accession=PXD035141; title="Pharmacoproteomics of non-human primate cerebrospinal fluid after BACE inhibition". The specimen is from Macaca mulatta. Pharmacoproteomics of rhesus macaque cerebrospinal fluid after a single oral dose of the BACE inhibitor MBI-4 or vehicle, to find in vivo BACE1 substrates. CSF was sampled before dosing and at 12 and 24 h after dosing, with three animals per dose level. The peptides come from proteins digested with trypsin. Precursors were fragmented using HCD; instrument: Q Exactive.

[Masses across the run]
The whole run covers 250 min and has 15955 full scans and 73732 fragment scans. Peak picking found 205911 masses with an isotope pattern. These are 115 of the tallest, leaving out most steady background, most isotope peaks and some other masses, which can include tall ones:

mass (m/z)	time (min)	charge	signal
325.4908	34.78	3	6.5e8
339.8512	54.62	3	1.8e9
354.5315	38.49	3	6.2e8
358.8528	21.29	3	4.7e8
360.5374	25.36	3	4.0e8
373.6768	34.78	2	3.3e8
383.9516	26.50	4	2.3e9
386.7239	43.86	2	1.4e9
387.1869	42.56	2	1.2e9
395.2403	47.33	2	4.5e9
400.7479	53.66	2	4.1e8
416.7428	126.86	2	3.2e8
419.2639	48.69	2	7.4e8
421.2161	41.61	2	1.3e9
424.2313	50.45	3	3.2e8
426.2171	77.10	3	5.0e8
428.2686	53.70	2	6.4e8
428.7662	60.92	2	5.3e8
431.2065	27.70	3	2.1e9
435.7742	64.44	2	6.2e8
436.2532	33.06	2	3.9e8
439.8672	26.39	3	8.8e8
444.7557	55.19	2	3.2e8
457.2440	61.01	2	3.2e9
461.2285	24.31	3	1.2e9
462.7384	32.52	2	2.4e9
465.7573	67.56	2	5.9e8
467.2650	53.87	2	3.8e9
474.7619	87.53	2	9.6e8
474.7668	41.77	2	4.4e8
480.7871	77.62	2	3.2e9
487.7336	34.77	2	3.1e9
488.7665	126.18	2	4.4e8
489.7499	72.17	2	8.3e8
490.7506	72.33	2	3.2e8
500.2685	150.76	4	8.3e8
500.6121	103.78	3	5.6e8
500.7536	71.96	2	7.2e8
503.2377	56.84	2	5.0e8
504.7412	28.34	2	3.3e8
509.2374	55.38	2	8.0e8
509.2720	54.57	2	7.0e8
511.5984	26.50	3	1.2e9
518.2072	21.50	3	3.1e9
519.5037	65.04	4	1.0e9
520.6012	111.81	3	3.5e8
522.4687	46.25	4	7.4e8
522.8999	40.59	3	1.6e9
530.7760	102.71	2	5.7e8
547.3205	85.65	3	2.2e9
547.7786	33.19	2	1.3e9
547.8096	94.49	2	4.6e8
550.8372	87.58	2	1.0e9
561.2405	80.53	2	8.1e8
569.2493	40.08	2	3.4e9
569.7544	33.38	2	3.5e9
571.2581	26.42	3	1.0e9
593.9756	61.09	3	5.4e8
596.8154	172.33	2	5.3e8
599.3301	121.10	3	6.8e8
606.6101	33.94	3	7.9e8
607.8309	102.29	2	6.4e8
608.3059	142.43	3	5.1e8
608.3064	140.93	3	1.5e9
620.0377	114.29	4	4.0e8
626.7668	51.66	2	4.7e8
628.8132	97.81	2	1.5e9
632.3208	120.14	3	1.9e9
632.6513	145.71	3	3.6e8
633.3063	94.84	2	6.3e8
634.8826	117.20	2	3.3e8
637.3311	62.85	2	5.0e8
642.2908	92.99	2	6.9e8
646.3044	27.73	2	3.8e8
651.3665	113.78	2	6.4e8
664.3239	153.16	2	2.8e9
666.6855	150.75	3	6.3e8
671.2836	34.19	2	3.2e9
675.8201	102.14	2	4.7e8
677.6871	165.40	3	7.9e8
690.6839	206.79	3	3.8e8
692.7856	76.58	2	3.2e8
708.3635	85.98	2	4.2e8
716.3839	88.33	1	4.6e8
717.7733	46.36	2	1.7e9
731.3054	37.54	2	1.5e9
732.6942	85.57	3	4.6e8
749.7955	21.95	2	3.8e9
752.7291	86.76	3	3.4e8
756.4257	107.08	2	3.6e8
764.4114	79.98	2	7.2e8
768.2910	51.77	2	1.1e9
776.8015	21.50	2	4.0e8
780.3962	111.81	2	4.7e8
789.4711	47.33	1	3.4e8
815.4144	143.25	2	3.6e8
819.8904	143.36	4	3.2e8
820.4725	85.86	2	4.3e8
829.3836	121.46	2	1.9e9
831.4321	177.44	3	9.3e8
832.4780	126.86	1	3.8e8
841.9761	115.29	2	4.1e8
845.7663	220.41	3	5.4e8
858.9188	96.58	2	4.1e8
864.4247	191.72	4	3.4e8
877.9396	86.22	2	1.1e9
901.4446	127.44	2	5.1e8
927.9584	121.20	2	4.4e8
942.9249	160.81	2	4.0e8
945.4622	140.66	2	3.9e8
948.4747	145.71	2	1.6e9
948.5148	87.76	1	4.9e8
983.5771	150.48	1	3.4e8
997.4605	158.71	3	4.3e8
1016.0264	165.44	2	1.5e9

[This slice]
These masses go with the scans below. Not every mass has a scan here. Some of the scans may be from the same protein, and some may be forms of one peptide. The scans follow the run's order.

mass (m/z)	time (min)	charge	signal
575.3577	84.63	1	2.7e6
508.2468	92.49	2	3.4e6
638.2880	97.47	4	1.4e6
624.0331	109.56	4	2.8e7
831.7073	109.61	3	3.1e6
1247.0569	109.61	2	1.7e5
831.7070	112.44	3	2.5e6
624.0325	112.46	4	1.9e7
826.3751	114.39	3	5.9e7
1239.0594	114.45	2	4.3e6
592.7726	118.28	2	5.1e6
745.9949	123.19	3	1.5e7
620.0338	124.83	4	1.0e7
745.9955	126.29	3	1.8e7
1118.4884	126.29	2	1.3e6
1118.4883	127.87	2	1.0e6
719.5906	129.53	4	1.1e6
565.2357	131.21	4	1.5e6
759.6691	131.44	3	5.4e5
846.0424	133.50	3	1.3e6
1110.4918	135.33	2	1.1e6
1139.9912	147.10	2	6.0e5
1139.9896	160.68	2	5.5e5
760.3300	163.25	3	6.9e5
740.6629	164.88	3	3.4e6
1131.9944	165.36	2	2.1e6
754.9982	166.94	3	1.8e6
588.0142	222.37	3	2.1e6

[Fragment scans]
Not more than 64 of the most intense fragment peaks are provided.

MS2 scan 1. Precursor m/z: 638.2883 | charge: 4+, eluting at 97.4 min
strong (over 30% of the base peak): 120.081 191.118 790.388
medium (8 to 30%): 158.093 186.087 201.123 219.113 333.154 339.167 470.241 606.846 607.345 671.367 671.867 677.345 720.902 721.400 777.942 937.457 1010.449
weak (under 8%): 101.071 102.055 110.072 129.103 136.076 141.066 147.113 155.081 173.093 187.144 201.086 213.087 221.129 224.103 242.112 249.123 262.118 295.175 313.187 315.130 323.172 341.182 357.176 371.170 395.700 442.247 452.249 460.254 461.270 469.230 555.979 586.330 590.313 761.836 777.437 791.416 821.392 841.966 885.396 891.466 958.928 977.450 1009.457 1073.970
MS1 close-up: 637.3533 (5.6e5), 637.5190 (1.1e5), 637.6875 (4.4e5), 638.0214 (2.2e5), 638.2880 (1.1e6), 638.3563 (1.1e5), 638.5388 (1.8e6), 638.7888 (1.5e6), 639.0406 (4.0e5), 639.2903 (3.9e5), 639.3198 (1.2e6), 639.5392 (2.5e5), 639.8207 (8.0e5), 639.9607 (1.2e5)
Peptide call: AFNAETFTFHADM(ox)C(cam)TLSEK(cam)EK, leaning; alternatively AFNAETFTFHADM(ox)C(cam)TLSEKE(cam)K, doubtful
Positional isomers that this scan does not fully resolve.
Protein: Albumin (ALB, Q28522), if the peptide is right
Ions assigned under the best match: 102.06 = immonium E, 110.07 = immonium H, 120.08 = immonium F, 129.10 = y1-H2O+, 147.11 = y1+, 191.12 = a2+, 219.11 = b2+, 315.13 = int NAE, 333.15 = b3+, 461.27 = y3+, 590.31 = y4+, 677.35 = y5+, 885.40 = y14++, 891.47 = y7+, 958.93 = y15++, 977.45 = y16-CH4SO++, 1009.46 = y16++, 1073.97 = y17++

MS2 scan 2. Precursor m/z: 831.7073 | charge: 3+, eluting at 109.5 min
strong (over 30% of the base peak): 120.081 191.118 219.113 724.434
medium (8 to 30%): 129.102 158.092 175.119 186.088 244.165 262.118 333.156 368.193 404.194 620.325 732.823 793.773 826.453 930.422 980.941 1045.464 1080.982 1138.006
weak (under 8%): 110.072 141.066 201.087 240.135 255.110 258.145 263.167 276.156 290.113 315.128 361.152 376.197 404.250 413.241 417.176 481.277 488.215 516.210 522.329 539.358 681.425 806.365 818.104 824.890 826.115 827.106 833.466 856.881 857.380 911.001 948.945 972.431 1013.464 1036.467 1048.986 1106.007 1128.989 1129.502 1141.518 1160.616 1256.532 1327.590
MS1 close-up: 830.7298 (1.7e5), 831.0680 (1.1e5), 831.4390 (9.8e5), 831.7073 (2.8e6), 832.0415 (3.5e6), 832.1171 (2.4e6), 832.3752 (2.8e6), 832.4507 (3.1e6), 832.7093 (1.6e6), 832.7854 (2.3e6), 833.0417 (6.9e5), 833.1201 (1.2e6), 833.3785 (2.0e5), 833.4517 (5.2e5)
Peptide call: AFNAETFTFHADM(ox)C(cam)TLSEKEK, confident
Protein: Albumin (ALB, Q28522)
Ions assigned: 110.07 = immonium H, 120.08 = immonium F, 129.10 = y1-H2O+, 158.09 = int NA-CO, 186.09 = int NA, 191.12 = a2+, 201.09 = int AE, 219.11 = b2+, 258.15 = y2-H2O+, 262.12 = int FN, 276.16 = y2+, 315.13 = int NAE, 333.16 = b3+, 376.20 = a4+, 404.19 = b4+, 404.25 = y3+, 516.21 = b5-NH3+, 620.33 = y5+, 732.82 = y12++, 806.37 = y13++, 824.89 = y14-CH4SO++, 856.88 = y14++, 857.38 = y14++ 13C, 930.42 = y15++, 948.95 = y16-CH4SO++, 972.43 = y16-NH3++, 980.94 = y16++, 1013.46 = y17-CH4SO++, 1036.47 = y17-H2O++, 1045.46 = y17++, 1048.99 = y18-CH4SO++, 1080.98 = y18++, 1106.01 = y19-CH4SO++, 1128.99 = y19-H2O++, 1129.50 = y19-NH3++, 1138.01 = y19++, 1141.52 = y9+, 1327.59 = y11+

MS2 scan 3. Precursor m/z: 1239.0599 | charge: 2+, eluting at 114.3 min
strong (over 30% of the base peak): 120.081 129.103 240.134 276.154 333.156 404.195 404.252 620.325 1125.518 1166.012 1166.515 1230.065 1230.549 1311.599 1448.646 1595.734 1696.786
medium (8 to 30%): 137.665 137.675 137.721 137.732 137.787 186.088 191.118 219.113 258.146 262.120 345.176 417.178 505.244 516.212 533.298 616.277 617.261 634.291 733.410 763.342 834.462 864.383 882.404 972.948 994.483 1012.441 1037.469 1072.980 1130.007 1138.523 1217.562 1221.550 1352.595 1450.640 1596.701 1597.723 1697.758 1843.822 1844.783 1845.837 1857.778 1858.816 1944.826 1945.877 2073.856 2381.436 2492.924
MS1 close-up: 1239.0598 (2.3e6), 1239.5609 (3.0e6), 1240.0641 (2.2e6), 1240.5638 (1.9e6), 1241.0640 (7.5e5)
Compared with scan 2, this peptide measures about 15.99 Da lighter. Recurring here: that scan's b2+, b3+, b4+, y2+, y3+ and y5+. Shifted by that mass, divided by the ion's charge: scan 2's y9+ to 1125.52, y11+ to 1311.60, y16++ to 972.95, y17++ to 1037.47, y18++ to 1072.98.
Peptide call: AFNAETFTFHADMC(cam)TLSEKEK, confident
Protein: Albumin (ALB, Q28522)
Ions assigned: 120.08 = immonium F, 129.10 = y1-H2O+, 186.09 = int NA, 191.12 = a2+, 219.11 = b2+, 258.15 = y2-H2O+, 262.12 = int FN, 276.15 = y2+, 333.16 = b3+, 345.18 = int SEK, 404.20 = b4+, 404.25 = y3+, 516.21 = b5-NH3+, 533.30 = y4+, 616.28 = b6-H2O+, 617.26 = b6-NH3+, 620.33 = y5+, 634.29 = b6+, 733.41 = y6+, 763.34 = b7-H2O+, 834.46 = y7+, 864.38 = b8-H2O+, 882.40 = b8+, 972.95 = y16++, 994.48 = y8+, 1012.44 = b9-NH3+, 1037.47 = y17++, 1072.98 = y18++, 1125.52 = y9+, 1130.01 = y19++, 1166.01 = b20++, 1166.52 = b10+, 1230.07 = parent-H2O++, 1230.55 = parent-NH3++, 1311.60 = y11+, 1352.60 = b12+, 1448.65 = y12+, 1595.73 = y13+, 1696.79 = y14+, 1843.82 = y15+, 1857.78 = b16+, 1944.83 = b17+, 2073.86 = b18+

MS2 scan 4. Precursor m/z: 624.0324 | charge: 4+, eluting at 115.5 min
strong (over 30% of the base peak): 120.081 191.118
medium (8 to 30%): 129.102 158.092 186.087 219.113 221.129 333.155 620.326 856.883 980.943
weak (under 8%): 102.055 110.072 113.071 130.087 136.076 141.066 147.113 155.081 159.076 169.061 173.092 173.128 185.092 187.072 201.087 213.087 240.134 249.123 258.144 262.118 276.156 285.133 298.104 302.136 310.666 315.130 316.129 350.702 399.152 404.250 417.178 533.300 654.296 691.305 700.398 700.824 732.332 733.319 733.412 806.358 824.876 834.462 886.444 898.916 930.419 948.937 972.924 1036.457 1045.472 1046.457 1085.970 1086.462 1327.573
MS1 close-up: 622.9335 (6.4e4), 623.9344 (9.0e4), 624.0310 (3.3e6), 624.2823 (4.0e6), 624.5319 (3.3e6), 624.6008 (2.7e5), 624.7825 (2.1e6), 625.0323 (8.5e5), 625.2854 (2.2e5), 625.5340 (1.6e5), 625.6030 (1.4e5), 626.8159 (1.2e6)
The same neutral mass as scan 2, in a different charge state, but 6 min later. The peaks in common include that scan's y3+, y5+, y11+, y13++, y14++, y15++, y16++ and y17++.
Peptide call: AFNAETFTFHADM(ox)C(cam)TLSEKEK, confident
Protein: Albumin (ALB, Q28522)
Ions assigned: 102.06 = immonium E, 110.07 = immonium H, 120.08 = immonium F, 129.10 = y1-H2O+, 130.09 = y1-NH3+, 147.11 = y1+, 158.09 = int NA-CO, 159.08 = int AD-CO, 173.09 = int AE-CO, 186.09 = int NA, 187.07 = int AD, 191.12 = a2+, 201.09 = int AE, 219.11 = b2+, 221.13 = int TF-CO, 249.12 = int TF, 258.14 = y2-H2O+, 262.12 = int FN, 276.16 = y2+, 285.13 = int FH, 302.14 = int AET, 310.67 = y5++, 315.13 = int NAE, 316.13 = b3-NH3+, 333.16 = b3+, 404.25 = y3+, 533.30 = y4+, 620.33 = y5+, 654.30 = y16+++, 733.41 = y6+, 806.36 = y13++, 834.46 = y7+, 856.88 = y14++, 930.42 = y15++, 948.94 = y16-CH4SO++, 980.94 = y16++, 1036.46 = y17-H2O++, 1045.47 = y17++, 1327.57 = y11+

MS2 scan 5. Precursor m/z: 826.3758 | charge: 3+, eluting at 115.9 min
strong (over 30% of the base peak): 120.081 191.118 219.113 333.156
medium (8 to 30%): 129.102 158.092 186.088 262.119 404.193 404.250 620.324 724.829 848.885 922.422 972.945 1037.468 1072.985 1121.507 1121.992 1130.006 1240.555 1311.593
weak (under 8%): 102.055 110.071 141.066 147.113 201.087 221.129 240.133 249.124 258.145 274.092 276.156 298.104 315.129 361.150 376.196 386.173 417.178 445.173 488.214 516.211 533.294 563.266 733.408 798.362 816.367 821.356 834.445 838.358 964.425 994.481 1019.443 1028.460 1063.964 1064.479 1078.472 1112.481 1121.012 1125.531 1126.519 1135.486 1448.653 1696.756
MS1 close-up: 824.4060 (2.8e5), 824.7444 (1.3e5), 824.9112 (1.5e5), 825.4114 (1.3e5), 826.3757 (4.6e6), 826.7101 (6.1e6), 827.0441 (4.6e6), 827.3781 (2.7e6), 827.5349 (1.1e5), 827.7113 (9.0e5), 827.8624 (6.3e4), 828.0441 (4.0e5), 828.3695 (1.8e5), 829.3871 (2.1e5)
Same neutral mass as scan 3, in a different charge state, but 2 min later. The peaks in common include scan 3's y9+, y11+, y12+, y14+, y16++, y17++, y18++ and y19++.
Peptide call: AFNAETFTFHADMC(cam)TLSEKEK, confident
Protein: Albumin (ALB, Q28522)
Ions assigned: 102.06 = immonium E, 110.07 = immonium H, 120.08 = immonium F, 129.10 = y1-H2O+, 147.11 = y1+, 158.09 = int NA-CO, 186.09 = int NA, 191.12 = a2+, 201.09 = int AE, 219.11 = b2+, 221.13 = int TF-CO, 249.12 = int TF, 258.15 = y2-H2O+, 262.12 = int FN, 276.16 = y2+, 315.13 = int NAE, 333.16 = b3+, 376.20 = a4+, 404.19 = b4+, 404.25 = y3+, 516.21 = b5-NH3+, 533.29 = y4+, 563.27 = y9++, 620.32 = y5+, 724.83 = y12++, 733.41 = y6+, 798.36 = y13++, 848.89 = y14++, 922.42 = y15++, 964.43 = y16-NH3++, 972.95 = y16++, 994.48 = y8+, 1028.46 = y17-H2O++, 1037.47 = y17++, 1064.48 = y18-NH3++, 1072.99 = y18++, 1121.01 = y19-H2O++, 1121.51 = y19-H2O++ 13C, 1125.53 = y9+, 1130.01 = y19++, 1240.56 = y10+, 1311.59 = y11+, 1448.65 = y12+, 1696.76 = y14+

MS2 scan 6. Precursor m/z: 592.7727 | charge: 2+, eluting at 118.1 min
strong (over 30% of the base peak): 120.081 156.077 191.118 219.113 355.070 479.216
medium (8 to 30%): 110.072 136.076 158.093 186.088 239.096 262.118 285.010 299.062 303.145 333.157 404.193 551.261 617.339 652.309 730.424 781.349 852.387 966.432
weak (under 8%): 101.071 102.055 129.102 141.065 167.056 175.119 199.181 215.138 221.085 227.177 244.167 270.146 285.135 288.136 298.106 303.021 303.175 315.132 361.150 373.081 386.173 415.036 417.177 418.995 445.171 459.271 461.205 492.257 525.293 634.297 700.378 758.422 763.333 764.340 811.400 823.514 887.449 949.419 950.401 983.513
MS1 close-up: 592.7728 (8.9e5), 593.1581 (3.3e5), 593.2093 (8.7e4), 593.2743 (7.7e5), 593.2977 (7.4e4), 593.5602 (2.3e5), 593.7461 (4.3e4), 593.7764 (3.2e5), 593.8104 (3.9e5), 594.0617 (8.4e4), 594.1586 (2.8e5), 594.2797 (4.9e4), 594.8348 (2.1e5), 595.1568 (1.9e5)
Compared with scan 3, the neutral mass is about 1292.57 Da lighter. Recurring here: scan 3's b2+, b3+ and b4+. Moved by the same mass: that scan's y12+ to 156.08 (y1+ here), y15+ to 551.26 (y4+ here).
Peptide call: AFNAETFTFH, confident
Protein: Albumin (ALB, Q28522)
Ions assigned: 102.06 = immonium E, 110.07 = immonium H, 120.08 = immonium F, 156.08 = y1+, 158.09 = int NA-CO, 186.09 = int NA, 191.12 = a2+, 219.11 = b2+, 262.12 = int FN, 285.14 = y2-H2O+, 303.15 = y2+, 315.13 = int NAE, 333.16 = b3+, 404.19 = b4+, 479.22 = int ETFT, 551.26 = y4+, 634.30 = y5-H2O+, 652.31 = y5+, 781.35 = b7+, 852.39 = y7+, 966.43 = y8+

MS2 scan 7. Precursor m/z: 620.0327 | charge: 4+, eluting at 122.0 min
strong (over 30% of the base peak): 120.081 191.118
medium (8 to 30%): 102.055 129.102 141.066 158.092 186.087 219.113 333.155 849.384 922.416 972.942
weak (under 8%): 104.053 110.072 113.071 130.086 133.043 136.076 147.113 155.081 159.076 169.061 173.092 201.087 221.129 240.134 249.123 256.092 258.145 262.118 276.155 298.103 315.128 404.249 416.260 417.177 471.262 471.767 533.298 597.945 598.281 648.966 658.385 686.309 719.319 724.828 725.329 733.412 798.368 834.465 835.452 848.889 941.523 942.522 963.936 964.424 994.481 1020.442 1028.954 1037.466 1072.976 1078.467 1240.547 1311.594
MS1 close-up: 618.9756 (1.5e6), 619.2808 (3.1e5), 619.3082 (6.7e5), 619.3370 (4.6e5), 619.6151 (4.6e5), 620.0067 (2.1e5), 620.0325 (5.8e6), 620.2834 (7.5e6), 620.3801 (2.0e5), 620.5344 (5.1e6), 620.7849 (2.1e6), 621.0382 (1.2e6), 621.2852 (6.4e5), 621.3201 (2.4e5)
Same neutral mass as scan 3, in a different charge state, but 8 min later. Shared peaks include that scan's y4+, y6+, y7+, y8+, y11+, y16++, y17++ and y18++.
Peptide call: AFNAETFTFHADMC(cam)TLSEKEK, confident
Protein: Albumin (ALB, Q28522)
Ions assigned: 102.06 = immonium E, 104.05 = immonium M, 110.07 = immonium H, 120.08 = immonium F, 129.10 = y1-H2O+, 130.09 = y1-NH3+, 133.04 = immonium C(cam), 147.11 = y1+, 158.09 = int NA-CO, 173.09 = int AE-CO, 186.09 = int NA, 191.12 = a2+, 201.09 = int AE, 219.11 = b2+, 221.13 = int TF-CO, 249.12 = int TF, 258.15 = y2-H2O+, 262.12 = int FN, 276.16 = y2+, 315.13 = int NAE, 333.16 = b3+, 404.25 = y3+, 533.30 = y4+, 648.97 = y16+++, 724.83 = y12++, 725.33 = y12++ 13C, 733.41 = y6+, 798.37 = y13++, 834.47 = y7+, 848.89 = y14++, 849.38 = y14++ 13C, 922.42 = y15++, 963.94 = y16-H2O++, 964.42 = y16-NH3++, 972.94 = y16++, 994.48 = y8+, 1028.95 = y17-NH3++, 1037.47 = y17++, 1072.98 = y18++, 1240.55 = y10+, 1311.59 = y11+

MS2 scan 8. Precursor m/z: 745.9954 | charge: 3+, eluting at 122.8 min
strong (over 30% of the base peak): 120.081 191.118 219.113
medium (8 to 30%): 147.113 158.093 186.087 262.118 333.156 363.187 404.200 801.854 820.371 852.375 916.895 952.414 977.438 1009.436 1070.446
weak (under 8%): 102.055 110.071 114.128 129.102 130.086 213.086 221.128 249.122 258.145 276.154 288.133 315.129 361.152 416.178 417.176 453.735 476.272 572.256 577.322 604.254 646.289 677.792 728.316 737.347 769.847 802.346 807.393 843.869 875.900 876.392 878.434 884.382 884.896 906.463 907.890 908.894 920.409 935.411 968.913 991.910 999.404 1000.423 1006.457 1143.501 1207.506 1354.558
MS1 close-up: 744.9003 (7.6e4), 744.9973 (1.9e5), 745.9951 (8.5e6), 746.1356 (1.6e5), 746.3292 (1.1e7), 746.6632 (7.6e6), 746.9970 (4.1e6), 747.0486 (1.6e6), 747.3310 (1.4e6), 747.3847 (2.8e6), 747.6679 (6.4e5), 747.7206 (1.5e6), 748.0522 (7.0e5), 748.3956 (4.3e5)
Against scan 2, this peptide measures about 257.14 Da lighter. Recurring here: scan 2's b2+, b3+ and y2+. Moved by the same mass, divided by the ion's charge: that scan's y3+ to 147.11 (y1+ here), y5+ to 363.19 (y3+ here), y9+ to 884.38 (y7+ here), y11+ to 1070.45 (y9+ here), y12++ to 604.25 (y10++ here).
Peptide call: AFNAETFTFHADM(ox)C(cam)TLSEK, confident
Protein: Albumin (ALB, Q28522)
Ions assigned: 102.06 = immonium E, 110.07 = immonium H, 120.08 = immonium F, 129.10 = y1-H2O+, 130.09 = y1-NH3+, 147.11 = y1+, 158.09 = int NA-CO, 186.09 = int NA, 191.12 = a2+, 219.11 = b2+, 221.13 = int TF-CO, 249.12 = int TF, 258.15 = y2-H2O+, 262.12 = int FN, 276.15 = y2+, 315.13 = int NAE, 333.16 = b3+, 363.19 = y3+, 416.18 = int NAET, 476.27 = y4+, 572.26 = y10-CH4SO++, 577.32 = y5+, 604.25 = y10++, 677.79 = y11++, 728.32 = y12++, 737.35 = y6+, 769.85 = y13-CH4SO++, 801.85 = y13++, 820.37 = y14-CH4SO++, 843.87 = y14-NH3++, 852.38 = y14++, 884.38 = y7+, 884.90 = y15-CH4SO++, 907.89 = y15-H2O++, 916.90 = y15++, 920.41 = y16-CH4SO++, 935.41 = y8-CH4SO+, 952.41 = y16++, 977.44 = y17-CH4SO++, 999.40 = y8+, 1000.42 = y17-H2O++, 1006.46 = y9-CH4SO+, 1009.44 = y17++, 1070.45 = y9+, 1207.51 = y10+, 1354.56 = y11+

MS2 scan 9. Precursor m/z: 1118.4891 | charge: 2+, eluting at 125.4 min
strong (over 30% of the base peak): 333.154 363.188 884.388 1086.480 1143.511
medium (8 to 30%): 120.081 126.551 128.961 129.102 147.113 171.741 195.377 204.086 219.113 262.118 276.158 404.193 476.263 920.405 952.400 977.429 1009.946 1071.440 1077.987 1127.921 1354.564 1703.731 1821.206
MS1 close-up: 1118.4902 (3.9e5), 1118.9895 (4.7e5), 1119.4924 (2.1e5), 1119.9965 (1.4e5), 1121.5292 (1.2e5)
The same neutral mass as scan 8, in a different charge state, but 3 min later. Recurring here: that scan's b3+, y1+, y2+, y3+, y4+, y7+, y11+ and y16++.
Peptide call: AFNAETFTFHADM(ox)C(cam)TLSEK, confident
Protein: Albumin (ALB, Q28522)
Ions assigned: 120.08 = immonium F, 129.10 = y1-H2O+, 147.11 = y1+, 219.11 = b2+, 262.12 = int FN, 276.16 = y2+, 333.15 = b3+, 363.19 = y3+, 404.19 = b4+, 476.26 = y4+, 884.39 = y7+, 952.40 = y16++, 1143.51 = y10-CH4SO+, 1354.56 = y11+, 1703.73 = y14+

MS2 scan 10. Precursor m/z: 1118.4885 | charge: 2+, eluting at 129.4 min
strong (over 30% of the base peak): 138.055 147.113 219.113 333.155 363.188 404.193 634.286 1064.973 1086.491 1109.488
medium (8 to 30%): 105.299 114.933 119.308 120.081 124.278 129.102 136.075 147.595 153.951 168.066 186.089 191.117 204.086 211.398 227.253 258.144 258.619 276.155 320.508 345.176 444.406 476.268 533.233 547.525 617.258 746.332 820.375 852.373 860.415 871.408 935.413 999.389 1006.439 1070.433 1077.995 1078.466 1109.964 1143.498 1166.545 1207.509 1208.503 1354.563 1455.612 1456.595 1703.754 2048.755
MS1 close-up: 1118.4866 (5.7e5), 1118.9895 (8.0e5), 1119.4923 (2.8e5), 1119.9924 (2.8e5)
Same precursor as scan 9, but 4 min later. The peaks in common include that scan's b3+, b4+, y1+, y2+, y3+, y4+, y11+ and y14+.
Peptide call: AFNAETFTFHADM(ox)C(cam)TLSEK, confident
Protein: Albumin (ALB, Q28522)
Ions assigned: 120.08 = immonium F, 129.10 = y1-H2O+, 147.11 = y1+, 186.09 = int NA, 191.12 = a2+, 219.11 = b2+, 258.14 = y2-H2O+, 276.16 = y2+, 333.16 = b3+, 345.18 = y3-H2O+, 363.19 = y3+, 404.19 = b4+, 476.27 = y4+, 533.23 = b5+, 617.26 = b6-NH3+, 634.29 = b6+, 820.38 = y14-CH4SO++, 852.37 = y14++, 935.41 = y8-CH4SO+, 1070.43 = y9+, 1086.49 = parent-CH4SO++, 1109.49 = parent-H2O++, 1109.96 = parent-NH3++, 1166.55 = b10+, 1207.51 = y10+, 1208.50 = y10+ 13C, 1354.56 = y11+, 1455.61 = y12+, 1703.75 = y14+

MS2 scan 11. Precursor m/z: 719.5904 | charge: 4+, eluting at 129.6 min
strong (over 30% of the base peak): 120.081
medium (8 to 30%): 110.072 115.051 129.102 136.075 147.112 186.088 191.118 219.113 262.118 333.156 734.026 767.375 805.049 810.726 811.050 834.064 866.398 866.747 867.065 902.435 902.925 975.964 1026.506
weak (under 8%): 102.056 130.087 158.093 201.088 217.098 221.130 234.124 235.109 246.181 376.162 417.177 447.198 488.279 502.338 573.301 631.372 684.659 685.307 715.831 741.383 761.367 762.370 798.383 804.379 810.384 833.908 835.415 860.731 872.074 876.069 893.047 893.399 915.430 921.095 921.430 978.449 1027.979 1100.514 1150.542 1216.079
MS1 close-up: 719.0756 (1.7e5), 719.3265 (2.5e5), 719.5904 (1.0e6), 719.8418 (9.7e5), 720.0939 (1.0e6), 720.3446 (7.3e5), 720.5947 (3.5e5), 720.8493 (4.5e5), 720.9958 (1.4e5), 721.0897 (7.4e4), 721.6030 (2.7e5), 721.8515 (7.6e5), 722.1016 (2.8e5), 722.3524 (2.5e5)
Peptide call: (carb)-AFNAETFTFHADMC(cam)TLSEKEKQVK, leaning
Protein: Albumin (ALB, Q28522), if the peptide is right
Ions assigned: 102.06 = immonium E, 110.07 = immonium H, 115.05 = b1+, 120.08 = immonium F, 129.10 = y1-H2O+, 130.09 = y1-NH3+, 147.11 = y1+, 158.09 = int NA-CO, 186.09 = int NA, 201.09 = int AE, 234.12 = a2+, 246.18 = y2+, 262.12 = b2+, 333.16 = int FNA, 376.16 = b3+, 447.20 = b4+, 488.28 = y8++, 502.34 = y4+, 631.37 = y5+, 684.66 = y17+++, 767.38 = y19+++, 798.38 = y13++, 810.38 = y20+++, 833.91 = y14++, 834.06 = y21+++, 872.07 = y22+++, 902.44 = y15++, 921.10 = y23+++, 975.96 = y16++, 1026.51 = y17++, 1150.54 = y19++

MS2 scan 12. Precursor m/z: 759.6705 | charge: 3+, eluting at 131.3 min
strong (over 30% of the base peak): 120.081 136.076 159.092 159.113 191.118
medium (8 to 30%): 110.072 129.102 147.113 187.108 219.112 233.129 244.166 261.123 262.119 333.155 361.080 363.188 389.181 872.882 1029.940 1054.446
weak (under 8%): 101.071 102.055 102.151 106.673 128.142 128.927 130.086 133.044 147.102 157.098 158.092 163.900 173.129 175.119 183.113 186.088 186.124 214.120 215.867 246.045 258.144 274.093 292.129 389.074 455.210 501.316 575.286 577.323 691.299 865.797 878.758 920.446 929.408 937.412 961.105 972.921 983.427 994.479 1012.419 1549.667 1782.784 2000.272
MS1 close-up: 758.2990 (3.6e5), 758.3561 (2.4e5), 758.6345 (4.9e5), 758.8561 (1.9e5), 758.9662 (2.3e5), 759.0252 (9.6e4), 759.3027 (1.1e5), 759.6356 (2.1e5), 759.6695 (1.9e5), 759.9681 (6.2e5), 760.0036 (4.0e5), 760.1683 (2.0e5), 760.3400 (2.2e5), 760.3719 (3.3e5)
Relative to scan 8, the neutral mass is about 41.03 Da heavier. Recurring here: scan 8's b2+, b3+, y1+, y3+ and y5+. Moved by the same mass, divided by the ion's charge: scan 8's y14++ to 872.88, y15++ to 937.41, y16++ to 972.92, y17++ to 1029.94.
Peptide call: AFNAETFTFH(cam)ADMC(cam)TLSEK, leaning
Protein: Albumin (ALB, Q28522), if the peptide is right
Ions assigned: 102.06 = immonium E, 110.07 = immonium H, 120.08 = immonium F, 129.10 = y1-H2O+, 130.09 = y1-NH3+, 133.04 = immonium C(cam), 147.11 = y1+, 158.09 = int NA-CO, 186.09 = int NA, 191.12 = a2+, 219.11 = b2+, 258.14 = y2-H2O+, 262.12 = int FN, 333.16 = b3+, 363.19 = y3+, 577.32 = y5+, 872.88 = y14++, 937.41 = y15++, 972.92 = y16++, 983.43 = y8+, 1029.94 = y17++, 1054.45 = y9+

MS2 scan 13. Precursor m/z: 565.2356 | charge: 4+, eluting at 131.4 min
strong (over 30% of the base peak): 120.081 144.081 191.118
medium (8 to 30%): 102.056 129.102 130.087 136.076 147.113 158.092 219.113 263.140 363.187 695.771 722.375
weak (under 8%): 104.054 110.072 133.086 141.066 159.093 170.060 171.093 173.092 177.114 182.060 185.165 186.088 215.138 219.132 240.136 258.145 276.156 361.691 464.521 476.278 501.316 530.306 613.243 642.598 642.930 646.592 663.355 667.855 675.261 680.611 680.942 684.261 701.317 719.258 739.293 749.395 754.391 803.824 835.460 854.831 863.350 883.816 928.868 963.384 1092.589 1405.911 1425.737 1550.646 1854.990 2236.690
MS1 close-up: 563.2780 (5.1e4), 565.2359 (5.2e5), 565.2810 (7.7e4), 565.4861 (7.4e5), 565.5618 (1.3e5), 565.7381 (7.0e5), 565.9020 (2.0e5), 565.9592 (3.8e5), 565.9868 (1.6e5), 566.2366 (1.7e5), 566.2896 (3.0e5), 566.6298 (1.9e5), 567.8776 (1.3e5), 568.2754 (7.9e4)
Relative to scan 8, the neutral mass is about 21.95 Da heavier. Recurring here: scan 8's b2+, y1+, y2+ and y3+. Moved by the same mass, divided by the ion's charge: that scan's y12++ to 739.29, y14++ to 863.35, y16++ to 963.38.
Peptide call: AFNAETFTFHADMC(cam)TLSEK + a calcium ion in place of two protons (+37.947 Da) (site open), fairly confident
Protein: Albumin (ALB, Q28522)
Ions assigned: 102.06 = immonium E, 104.05 = immonium M, 110.07 = immonium H, 120.08 = immonium F, 129.10 = y1-H2O+, 130.09 = y1-NH3+, 147.11 = y1+, 158.09 = int NA-CO, 173.09 = y3-H2O++, 186.09 = int NA, 191.12 = a2+, 215.14 = int TL, 219.11 = b2+, 258.15 = y2-H2O+, 276.16 = y2+, 363.19 = y3+, 642.60 = y16+++, 642.93 = y16+++ 13C, 680.61 = y17+++, 695.77 = b12++, 739.29 = y12++, 803.82 = y13-H2O++, 854.83 = y14-NH3++, 863.35 = y14++, 963.38 = y16++

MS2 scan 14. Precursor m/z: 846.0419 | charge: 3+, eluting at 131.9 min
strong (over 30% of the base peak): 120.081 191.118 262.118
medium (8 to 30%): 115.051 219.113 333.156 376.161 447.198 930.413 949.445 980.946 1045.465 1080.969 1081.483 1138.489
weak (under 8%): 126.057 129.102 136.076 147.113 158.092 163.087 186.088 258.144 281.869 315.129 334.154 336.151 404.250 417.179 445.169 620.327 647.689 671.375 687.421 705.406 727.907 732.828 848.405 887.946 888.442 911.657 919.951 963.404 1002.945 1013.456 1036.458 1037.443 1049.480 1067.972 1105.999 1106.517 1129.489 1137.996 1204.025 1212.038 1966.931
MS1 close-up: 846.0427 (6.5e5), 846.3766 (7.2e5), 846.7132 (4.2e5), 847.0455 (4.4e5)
Relative to scan 4, this peptide measures about 43.00 Da heavier. The peaks in common include scan 4's y1+, y3+, y5+, y15++, y16++ and y17++. Moved by the same mass: scan 4's b2+ to 262.12, b3+ to 376.16.
Peptide call: (carb)-AFNAETFTFHADM(ox)C(cam)TLSEKEK, fairly confident
Protein: Albumin (ALB, Q28522)
Ions assigned: 115.05 = b1+, 120.08 = immonium F, 129.10 = y1-H2O+, 147.11 = y1+, 158.09 = int NA-CO, 186.09 = int NA, 258.14 = y2-H2O+, 262.12 = b2+, 315.13 = int NAE, 333.16 = int FNA, 376.16 = b3+, 404.25 = y3+, 447.20 = b4+, 620.33 = y5+, 732.83 = y12++, 930.41 = y15++, 980.95 = y16++, 1036.46 = y17-H2O++, 1045.47 = y17++, 1080.97 = y18++, 1106.00 = y19-CH4SO++, 1129.49 = y19-NH3++, 1138.00 = y19++, 1138.49 = y19++ 13C

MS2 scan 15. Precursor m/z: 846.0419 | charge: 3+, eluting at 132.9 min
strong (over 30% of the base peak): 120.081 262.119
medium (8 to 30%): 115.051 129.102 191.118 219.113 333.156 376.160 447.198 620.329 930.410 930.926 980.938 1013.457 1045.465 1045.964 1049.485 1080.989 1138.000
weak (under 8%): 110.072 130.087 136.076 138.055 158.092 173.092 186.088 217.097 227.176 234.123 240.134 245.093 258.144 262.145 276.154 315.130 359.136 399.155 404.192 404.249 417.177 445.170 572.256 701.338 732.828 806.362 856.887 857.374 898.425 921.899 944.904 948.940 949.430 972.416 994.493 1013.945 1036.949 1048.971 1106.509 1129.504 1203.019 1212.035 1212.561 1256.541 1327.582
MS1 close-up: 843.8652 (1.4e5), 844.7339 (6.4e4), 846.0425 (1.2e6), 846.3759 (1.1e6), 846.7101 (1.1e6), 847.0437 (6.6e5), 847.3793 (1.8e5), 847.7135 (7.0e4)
The same precursor as scan 14. Shared peaks include that scan's y3+, y5+, y12++, y15++, y16++, y17++, y18++ and y19++.
Peptide call: (carb)-AFNAETFTFHADM(ox)C(cam)TLSEKEK, fairly confident
Protein: Albumin (ALB, Q28522)
Ions assigned: 110.07 = immonium H, 115.05 = b1+, 120.08 = immonium F, 129.10 = y1-H2O+, 130.09 = y1-NH3+, 158.09 = int NA-CO, 186.09 = int NA, 234.12 = a2+, 258.14 = y2-H2O+, 262.12 = b2+, 276.15 = y2+, 315.13 = int NAE, 333.16 = int FNA, 359.14 = b3-NH3+, 376.16 = b3+, 404.25 = y3+, 447.20 = b4+, 620.33 = y5+, 732.83 = y12++, 806.36 = y13++, 856.89 = y14++, 898.43 = y15-CH4SO++, 921.90 = y15-NH3++, 930.41 = y15++, 948.94 = y16-CH4SO++, 972.42 = y16-NH3++, 980.94 = y16++, 994.49 = y8+, 1013.46 = y17-CH4SO++, 1036.95 = y17-NH3++, 1045.47 = y17++, 1045.96 = y17++ 13C, 1080.99 = y18++, 1129.50 = y19-NH3++, 1138.00 = y19++, 1203.02 = y20-NH3++, 1256.54 = y10+, 1327.58 = y11+

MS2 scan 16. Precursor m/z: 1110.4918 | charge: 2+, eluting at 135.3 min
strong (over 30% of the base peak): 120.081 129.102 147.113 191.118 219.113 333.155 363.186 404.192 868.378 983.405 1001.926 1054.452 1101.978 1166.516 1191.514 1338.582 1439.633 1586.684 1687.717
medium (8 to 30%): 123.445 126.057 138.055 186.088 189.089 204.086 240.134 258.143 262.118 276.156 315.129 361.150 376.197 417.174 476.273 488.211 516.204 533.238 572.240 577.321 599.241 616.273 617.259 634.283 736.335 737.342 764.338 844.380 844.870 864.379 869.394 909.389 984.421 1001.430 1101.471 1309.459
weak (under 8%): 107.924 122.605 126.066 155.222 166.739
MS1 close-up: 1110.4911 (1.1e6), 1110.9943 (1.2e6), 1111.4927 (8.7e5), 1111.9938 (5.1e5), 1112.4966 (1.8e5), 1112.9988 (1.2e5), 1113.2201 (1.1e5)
Relative to scan 10, this peptide measures about 15.99 Da lighter. The peaks in common include that scan's b3+, b4+, b5+, b6+, y1+, y2+, y3+ and y4+. Shifted by that mass, divided by the ion's charge: scan 10's y9+ to 1054.45, y10+ to 1191.51, y11+ to 1338.58, y12+ to 1439.63, y14++ to 844.38.
Peptide call: AFNAETFTFHADMC(cam)TLSEK, confident
Protein: Albumin (ALB, Q28522)
Ions assigned: 120.08 = immonium F, 129.10 = y1-H2O+, 147.11 = y1+, 186.09 = int NA, 191.12 = a2+, 219.11 = b2+, 258.14 = y2-H2O+, 262.12 = int FN, 276.16 = y2+, 315.13 = int NAE, 333.16 = b3+, 363.19 = y3+, 376.20 = a4+, 404.19 = b4+, 476.27 = y4+, 516.20 = b5-NH3+, 533.24 = b5+, 577.32 = y5+, 616.27 = b6-H2O+, 617.26 = b6-NH3+, 634.28 = b6+, 737.34 = y6+, 764.34 = b7-NH3+, 844.38 = y14++, 864.38 = b8-H2O+, 868.38 = y7+, 983.41 = y8+, 1001.43 = y17++, 1054.45 = y9+, 1101.47 = parent-H2O++, 1101.98 = parent-NH3++, 1166.52 = b10+, 1191.51 = y10+, 1338.58 = y11+, 1439.63 = y12+, 1586.68 = y13+, 1687.72 = y14+

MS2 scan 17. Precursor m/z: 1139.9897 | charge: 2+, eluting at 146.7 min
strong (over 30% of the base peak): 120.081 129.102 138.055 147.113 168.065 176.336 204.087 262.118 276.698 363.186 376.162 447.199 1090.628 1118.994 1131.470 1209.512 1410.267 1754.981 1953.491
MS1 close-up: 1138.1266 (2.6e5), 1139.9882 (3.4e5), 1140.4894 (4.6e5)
Peptide call: (carb)-AFNAETFTFHADM(ox)C(cam)TLSEK, tentative
Protein: Albumin (ALB, Q28522), if the peptide is right
Ions assigned: 120.08 = immonium F, 129.10 = y1-H2O+, 147.11 = y1+, 262.12 = b2+, 363.19 = y3+, 376.16 = b3+, 447.20 = b4+, 1131.47 = parent-NH3++

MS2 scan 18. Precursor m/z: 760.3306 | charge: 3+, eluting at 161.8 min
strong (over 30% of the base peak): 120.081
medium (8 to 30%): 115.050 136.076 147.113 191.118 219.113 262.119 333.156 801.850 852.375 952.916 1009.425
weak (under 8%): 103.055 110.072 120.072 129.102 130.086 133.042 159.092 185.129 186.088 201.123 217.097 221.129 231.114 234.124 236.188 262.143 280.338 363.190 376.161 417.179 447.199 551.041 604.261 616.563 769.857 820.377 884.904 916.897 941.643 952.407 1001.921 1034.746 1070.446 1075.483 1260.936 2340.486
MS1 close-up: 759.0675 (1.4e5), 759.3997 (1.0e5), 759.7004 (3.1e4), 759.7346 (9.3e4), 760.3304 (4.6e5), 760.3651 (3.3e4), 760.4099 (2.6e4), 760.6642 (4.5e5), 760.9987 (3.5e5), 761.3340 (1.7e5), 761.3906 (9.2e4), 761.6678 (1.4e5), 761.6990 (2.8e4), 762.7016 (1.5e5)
Against scan 8, the neutral mass is about 43.01 Da heavier. Recurring here: scan 8's y3+, y9+, y10++, y13++, y14++, y15++, y16++ and y17++. Moved by the same mass: scan 8's b2+ to 262.12, b3+ to 376.16.
Peptide call: (carb)-AFNAETFTFHADM(ox)C(cam)TLSEK, leaning
Protein: Albumin (ALB, Q28522), if the peptide is right
Ions assigned: 110.07 = immonium H, 115.05 = b1+, 120.08 = immonium F, 129.10 = y1-H2O+, 130.09 = y1-NH3+, 133.04 = immonium C(cam), 147.11 = y1+, 186.09 = int NA, 201.12 = int LS, 234.12 = a2+, 262.12 = b2+, 333.16 = int FNA, 363.19 = y3+, 376.16 = b3+, 447.20 = b4+, 604.26 = y10++, 801.85 = y13++, 820.38 = y14-CH4SO++, 852.38 = y14++, 916.90 = y15++, 952.41 = y16++, 1009.43 = y17++, 1070.45 = y9+

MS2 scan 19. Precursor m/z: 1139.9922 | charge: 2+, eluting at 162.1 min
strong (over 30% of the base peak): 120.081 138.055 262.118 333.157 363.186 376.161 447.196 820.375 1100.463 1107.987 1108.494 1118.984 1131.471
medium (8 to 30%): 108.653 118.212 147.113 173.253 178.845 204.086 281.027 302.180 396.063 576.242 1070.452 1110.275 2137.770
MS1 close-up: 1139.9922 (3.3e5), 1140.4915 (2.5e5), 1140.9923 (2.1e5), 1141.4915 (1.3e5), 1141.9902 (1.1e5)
Peptide call: (carb)-AFNAETFTFHADM(ox)C(cam)TLSEK, tentative
Protein: Albumin (ALB, Q28522), if the peptide is right
Ions assigned: 120.08 = immonium F, 147.11 = y1+, 262.12 = b2+, 333.16 = int FNA, 363.19 = y3+, 376.16 = b3+, 447.20 = b4+, 576.24 = b5+, 1070.45 = y9+, 1107.99 = parent-CH4SO++, 1108.49 = parent-CH4SO++ 13C, 1131.47 = parent-NH3++

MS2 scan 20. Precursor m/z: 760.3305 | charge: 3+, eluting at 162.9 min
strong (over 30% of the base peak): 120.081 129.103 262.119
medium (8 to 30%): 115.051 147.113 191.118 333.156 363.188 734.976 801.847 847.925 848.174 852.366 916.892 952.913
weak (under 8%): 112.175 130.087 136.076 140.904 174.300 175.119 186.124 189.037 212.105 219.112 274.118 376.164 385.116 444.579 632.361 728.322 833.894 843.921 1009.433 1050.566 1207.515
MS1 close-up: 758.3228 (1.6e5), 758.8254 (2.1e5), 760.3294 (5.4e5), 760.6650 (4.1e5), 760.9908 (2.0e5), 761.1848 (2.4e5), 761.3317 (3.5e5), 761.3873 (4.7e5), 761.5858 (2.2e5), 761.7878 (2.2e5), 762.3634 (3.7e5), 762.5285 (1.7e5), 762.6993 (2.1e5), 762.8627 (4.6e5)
Relative to scan 8, the neutral mass is about 43.01 Da heavier. The peaks in common include scan 8's y1+, y3+, y10+, y12++, y13++, y14++, y15++ and y17++. Moved by the same mass: that scan's b2+ to 262.12, b3+ to 376.16.
Peptide call: (carb)-AFNAETFTFHADM(ox)C(cam)TLSEK, leaning
Protein: Albumin (ALB, Q28522), if the peptide is right
Ions assigned: 115.05 = b1+, 120.08 = immonium F, 129.10 = y1-H2O+, 130.09 = y1-NH3+, 147.11 = y1+, 262.12 = b2+, 333.16 = int FNA, 363.19 = y3+, 376.16 = b3+, 728.32 = y12++, 801.85 = y13++, 852.37 = y14++, 916.89 = y15++, 1009.43 = y17++, 1207.52 = y10+

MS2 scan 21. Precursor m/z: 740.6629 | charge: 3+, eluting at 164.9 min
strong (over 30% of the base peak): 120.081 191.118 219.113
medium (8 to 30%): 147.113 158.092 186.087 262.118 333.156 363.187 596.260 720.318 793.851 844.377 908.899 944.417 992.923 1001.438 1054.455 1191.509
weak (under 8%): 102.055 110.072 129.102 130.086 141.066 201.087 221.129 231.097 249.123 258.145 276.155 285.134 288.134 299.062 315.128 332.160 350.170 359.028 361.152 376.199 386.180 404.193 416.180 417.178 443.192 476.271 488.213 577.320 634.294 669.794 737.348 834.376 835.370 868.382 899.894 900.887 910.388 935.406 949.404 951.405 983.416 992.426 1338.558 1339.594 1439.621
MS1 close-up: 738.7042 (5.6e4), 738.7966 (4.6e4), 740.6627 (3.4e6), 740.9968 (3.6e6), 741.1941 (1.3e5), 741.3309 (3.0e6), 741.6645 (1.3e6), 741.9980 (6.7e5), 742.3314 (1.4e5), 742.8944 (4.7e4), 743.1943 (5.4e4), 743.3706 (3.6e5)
Same neutral mass as scan 16, at another charge, but 30 min later. The peaks in common include that scan's y6+, y7+, y8+, y9+, y10+, y12+, y14++ and y17++.
Peptide call: AFNAETFTFHADMC(cam)TLSEK, confident
Protein: Albumin (ALB, Q28522)
Ions assigned: 102.06 = immonium E, 110.07 = immonium H, 120.08 = immonium F, 129.10 = y1-H2O+, 130.09 = y1-NH3+, 147.11 = y1+, 158.09 = int NA-CO, 186.09 = int NA, 191.12 = a2+, 201.09 = int AE, 219.11 = b2+, 221.13 = int TF-CO, 231.10 = int ET, 249.12 = int TF, 258.15 = y2-H2O+, 262.12 = int FN, 276.16 = y2+, 285.13 = int FH, 315.13 = int NAE, 332.16 = int TFT-H2O, 333.16 = b3+, 350.17 = int TFT, 363.19 = y3+, 376.20 = a4+, 386.18 = b4-H2O+, 404.19 = b4+, 416.18 = int NAET, 476.27 = y4+, 577.32 = y5+, 596.26 = y10++, 669.79 = y11++, 720.32 = y12++, 737.35 = y6+, 793.85 = y13++, 835.37 = y14-H2O++, 844.38 = y14++, 868.38 = y7+, 899.89 = y15-H2O++, 908.90 = y15++, 935.41 = y16-H2O++, 944.42 = y16++, 983.42 = y8+, 992.43 = y17-H2O++, 992.92 = y17-NH3++, 1001.44 = y17++, 1054.46 = y9+, 1191.51 = y10+, 1439.62 = y12+

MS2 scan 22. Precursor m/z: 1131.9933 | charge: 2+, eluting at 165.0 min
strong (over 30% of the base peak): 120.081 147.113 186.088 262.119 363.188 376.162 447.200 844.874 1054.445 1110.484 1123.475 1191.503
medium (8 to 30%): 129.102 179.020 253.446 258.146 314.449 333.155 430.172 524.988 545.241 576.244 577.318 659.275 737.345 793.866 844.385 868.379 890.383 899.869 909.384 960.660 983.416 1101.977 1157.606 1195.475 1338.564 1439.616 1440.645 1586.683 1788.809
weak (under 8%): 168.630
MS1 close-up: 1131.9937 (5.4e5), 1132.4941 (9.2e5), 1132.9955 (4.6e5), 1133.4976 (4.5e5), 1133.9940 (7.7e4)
Relative to scan 16, this peptide measures about 43.00 Da heavier. Recurring here: that scan's y7+, y8+, y9+, y10+, y11+, y12+, y13+ and y14++. Moved by the same mass: that scan's b2+ to 262.12, b3+ to 376.16, b4+ to 447.20, b5+ to 576.24.
Peptide call: (carb)-AFNAETFTFHADMC(cam)TLSEK, fairly confident
Protein: Albumin (ALB, Q28522)
Ions assigned: 120.08 = immonium F, 129.10 = y1-H2O+, 147.11 = y1+, 186.09 = int NA, 258.15 = y2-H2O+, 262.12 = b2+, 333.16 = int FNA, 363.19 = y3+, 376.16 = b3+, 430.17 = b4-NH3+, 447.20 = b4+, 576.24 = b5+, 577.32 = y5+, 659.28 = b6-H2O+, 737.35 = y6+, 793.87 = y13++, 844.39 = y14++, 868.38 = y7+, 983.42 = y8+, 1054.45 = y9+, 1123.48 = parent-NH3++, 1191.50 = y10+, 1338.56 = y11+, 1439.62 = y12+, 1586.68 = y13+

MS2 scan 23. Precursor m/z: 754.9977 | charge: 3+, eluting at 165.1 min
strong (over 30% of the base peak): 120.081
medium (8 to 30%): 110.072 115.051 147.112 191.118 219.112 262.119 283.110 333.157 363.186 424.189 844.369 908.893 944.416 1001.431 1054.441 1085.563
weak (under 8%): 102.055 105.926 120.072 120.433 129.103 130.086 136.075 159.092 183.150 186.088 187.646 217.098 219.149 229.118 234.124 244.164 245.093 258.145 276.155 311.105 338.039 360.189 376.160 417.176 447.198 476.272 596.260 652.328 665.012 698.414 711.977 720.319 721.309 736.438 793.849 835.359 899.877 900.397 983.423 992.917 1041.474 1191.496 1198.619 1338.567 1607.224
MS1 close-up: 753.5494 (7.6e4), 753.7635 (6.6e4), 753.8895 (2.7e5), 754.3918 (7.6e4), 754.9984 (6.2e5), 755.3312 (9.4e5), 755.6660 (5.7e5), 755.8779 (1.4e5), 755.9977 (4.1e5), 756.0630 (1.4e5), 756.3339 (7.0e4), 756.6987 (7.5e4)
The same neutral mass as scan 22, in a different charge state and at about the same time. Recurring here: that scan's y1+, y3+, y8+, y9+, y10+, y11+, y13++ and y14++.
Peptide call: (carb)-AFNAETFTFHADMC(cam)TLSEK, leaning
Protein: Albumin (ALB, Q28522), if the peptide is right
Ions assigned: 102.06 = immonium E, 110.07 = immonium H, 115.05 = b1+, 120.08 = immonium F, 129.10 = y1-H2O+, 130.09 = y1-NH3+, 147.11 = y1+, 186.09 = int NA, 234.12 = a2+, 258.15 = y2-H2O+, 262.12 = b2+, 276.16 = y2+, 333.16 = int FNA, 363.19 = y3+, 376.16 = b3+, 447.20 = b4+, 476.27 = y4+, 596.26 = y10++, 720.32 = y12++, 793.85 = y13++, 835.36 = y14-H2O++, 844.37 = y14++, 899.88 = y15-H2O++, 900.40 = y15-NH3++, 908.89 = y15++, 944.42 = y16++, 983.42 = y8+, 992.92 = y17-NH3++, 1001.43 = y17++, 1054.44 = y9+, 1191.50 = y10+, 1338.57 = y11+

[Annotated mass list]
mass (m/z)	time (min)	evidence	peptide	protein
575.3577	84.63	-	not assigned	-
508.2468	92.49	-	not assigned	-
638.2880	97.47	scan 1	AFNAETFTFHADM(ox)C(cam)TLSEK(cam)EK (uncertain)	ALB, if the peptide is right
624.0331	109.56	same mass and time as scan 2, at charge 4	AFNAETFTFHADM(ox)C(cam)TLSEKEK	ALB
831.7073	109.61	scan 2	AFNAETFTFHADM(ox)C(cam)TLSEKEK	ALB
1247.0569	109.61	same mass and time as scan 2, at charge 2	AFNAETFTFHADM(ox)C(cam)TLSEKEK	ALB
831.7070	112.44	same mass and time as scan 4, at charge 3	AFNAETFTFHADM(ox)C(cam)TLSEKEK	ALB
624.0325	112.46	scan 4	AFNAETFTFHADM(ox)C(cam)TLSEKEK	ALB
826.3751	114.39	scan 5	AFNAETFTFHADMC(cam)TLSEKEK	ALB
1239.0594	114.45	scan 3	AFNAETFTFHADMC(cam)TLSEKEK	ALB
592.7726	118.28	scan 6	AFNAETFTFH	ALB
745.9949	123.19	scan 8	AFNAETFTFHADM(ox)C(cam)TLSEK	ALB
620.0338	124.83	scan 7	AFNAETFTFHADMC(cam)TLSEKEK	ALB
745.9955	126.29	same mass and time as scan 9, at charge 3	AFNAETFTFHADM(ox)C(cam)TLSEK	ALB
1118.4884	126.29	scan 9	AFNAETFTFHADM(ox)C(cam)TLSEK	ALB
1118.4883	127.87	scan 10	AFNAETFTFHADM(ox)C(cam)TLSEK	ALB
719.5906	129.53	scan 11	(carb)-AFNAETFTFHADMC(cam)TLSEKEKQVK (uncertain)	ALB, if the peptide is right
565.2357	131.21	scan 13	AFNAETFTFHADMC(cam)TLSEK, carrying a calcium ion in place of two protons (+37.947 Da) at an undetermined site	ALB
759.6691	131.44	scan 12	AFNAETFTFH(cam)ADMC(cam)TLSEK (uncertain)	ALB, if the peptide is right
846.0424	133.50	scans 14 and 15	(carb)-AFNAETFTFHADM(ox)C(cam)TLSEKEK	ALB
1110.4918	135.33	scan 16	AFNAETFTFHADMC(cam)TLSEK	ALB
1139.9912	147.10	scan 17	(carb)-AFNAETFTFHADM(ox)C(cam)TLSEK (only a guess)	ALB, if the peptide is right
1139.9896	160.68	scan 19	(carb)-AFNAETFTFHADM(ox)C(cam)TLSEK (only a guess)	ALB, if the peptide is right
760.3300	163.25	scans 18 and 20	(carb)-AFNAETFTFHADM(ox)C(cam)TLSEK (uncertain)	ALB, if the peptide is right
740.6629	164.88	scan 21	AFNAETFTFHADMC(cam)TLSEK	ALB
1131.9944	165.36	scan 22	(carb)-AFNAETFTFHADMC(cam)TLSEK	ALB
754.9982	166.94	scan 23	(carb)-AFNAETFTFHADMC(cam)TLSEK (uncertain)	ALB, if the peptide is right
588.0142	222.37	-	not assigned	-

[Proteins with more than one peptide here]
- Scans 2, 3, 4, 5, 6, 7, 8, 9, 10, 13, 14, 15, 16, 21 and 22: 3 peptides of Albumin (ALB, Q28522). These scans cover residues 517-537 of its 600 residues. Scans 1, 11, 12, 17, 18, 19, 20 and 23 may belong here too.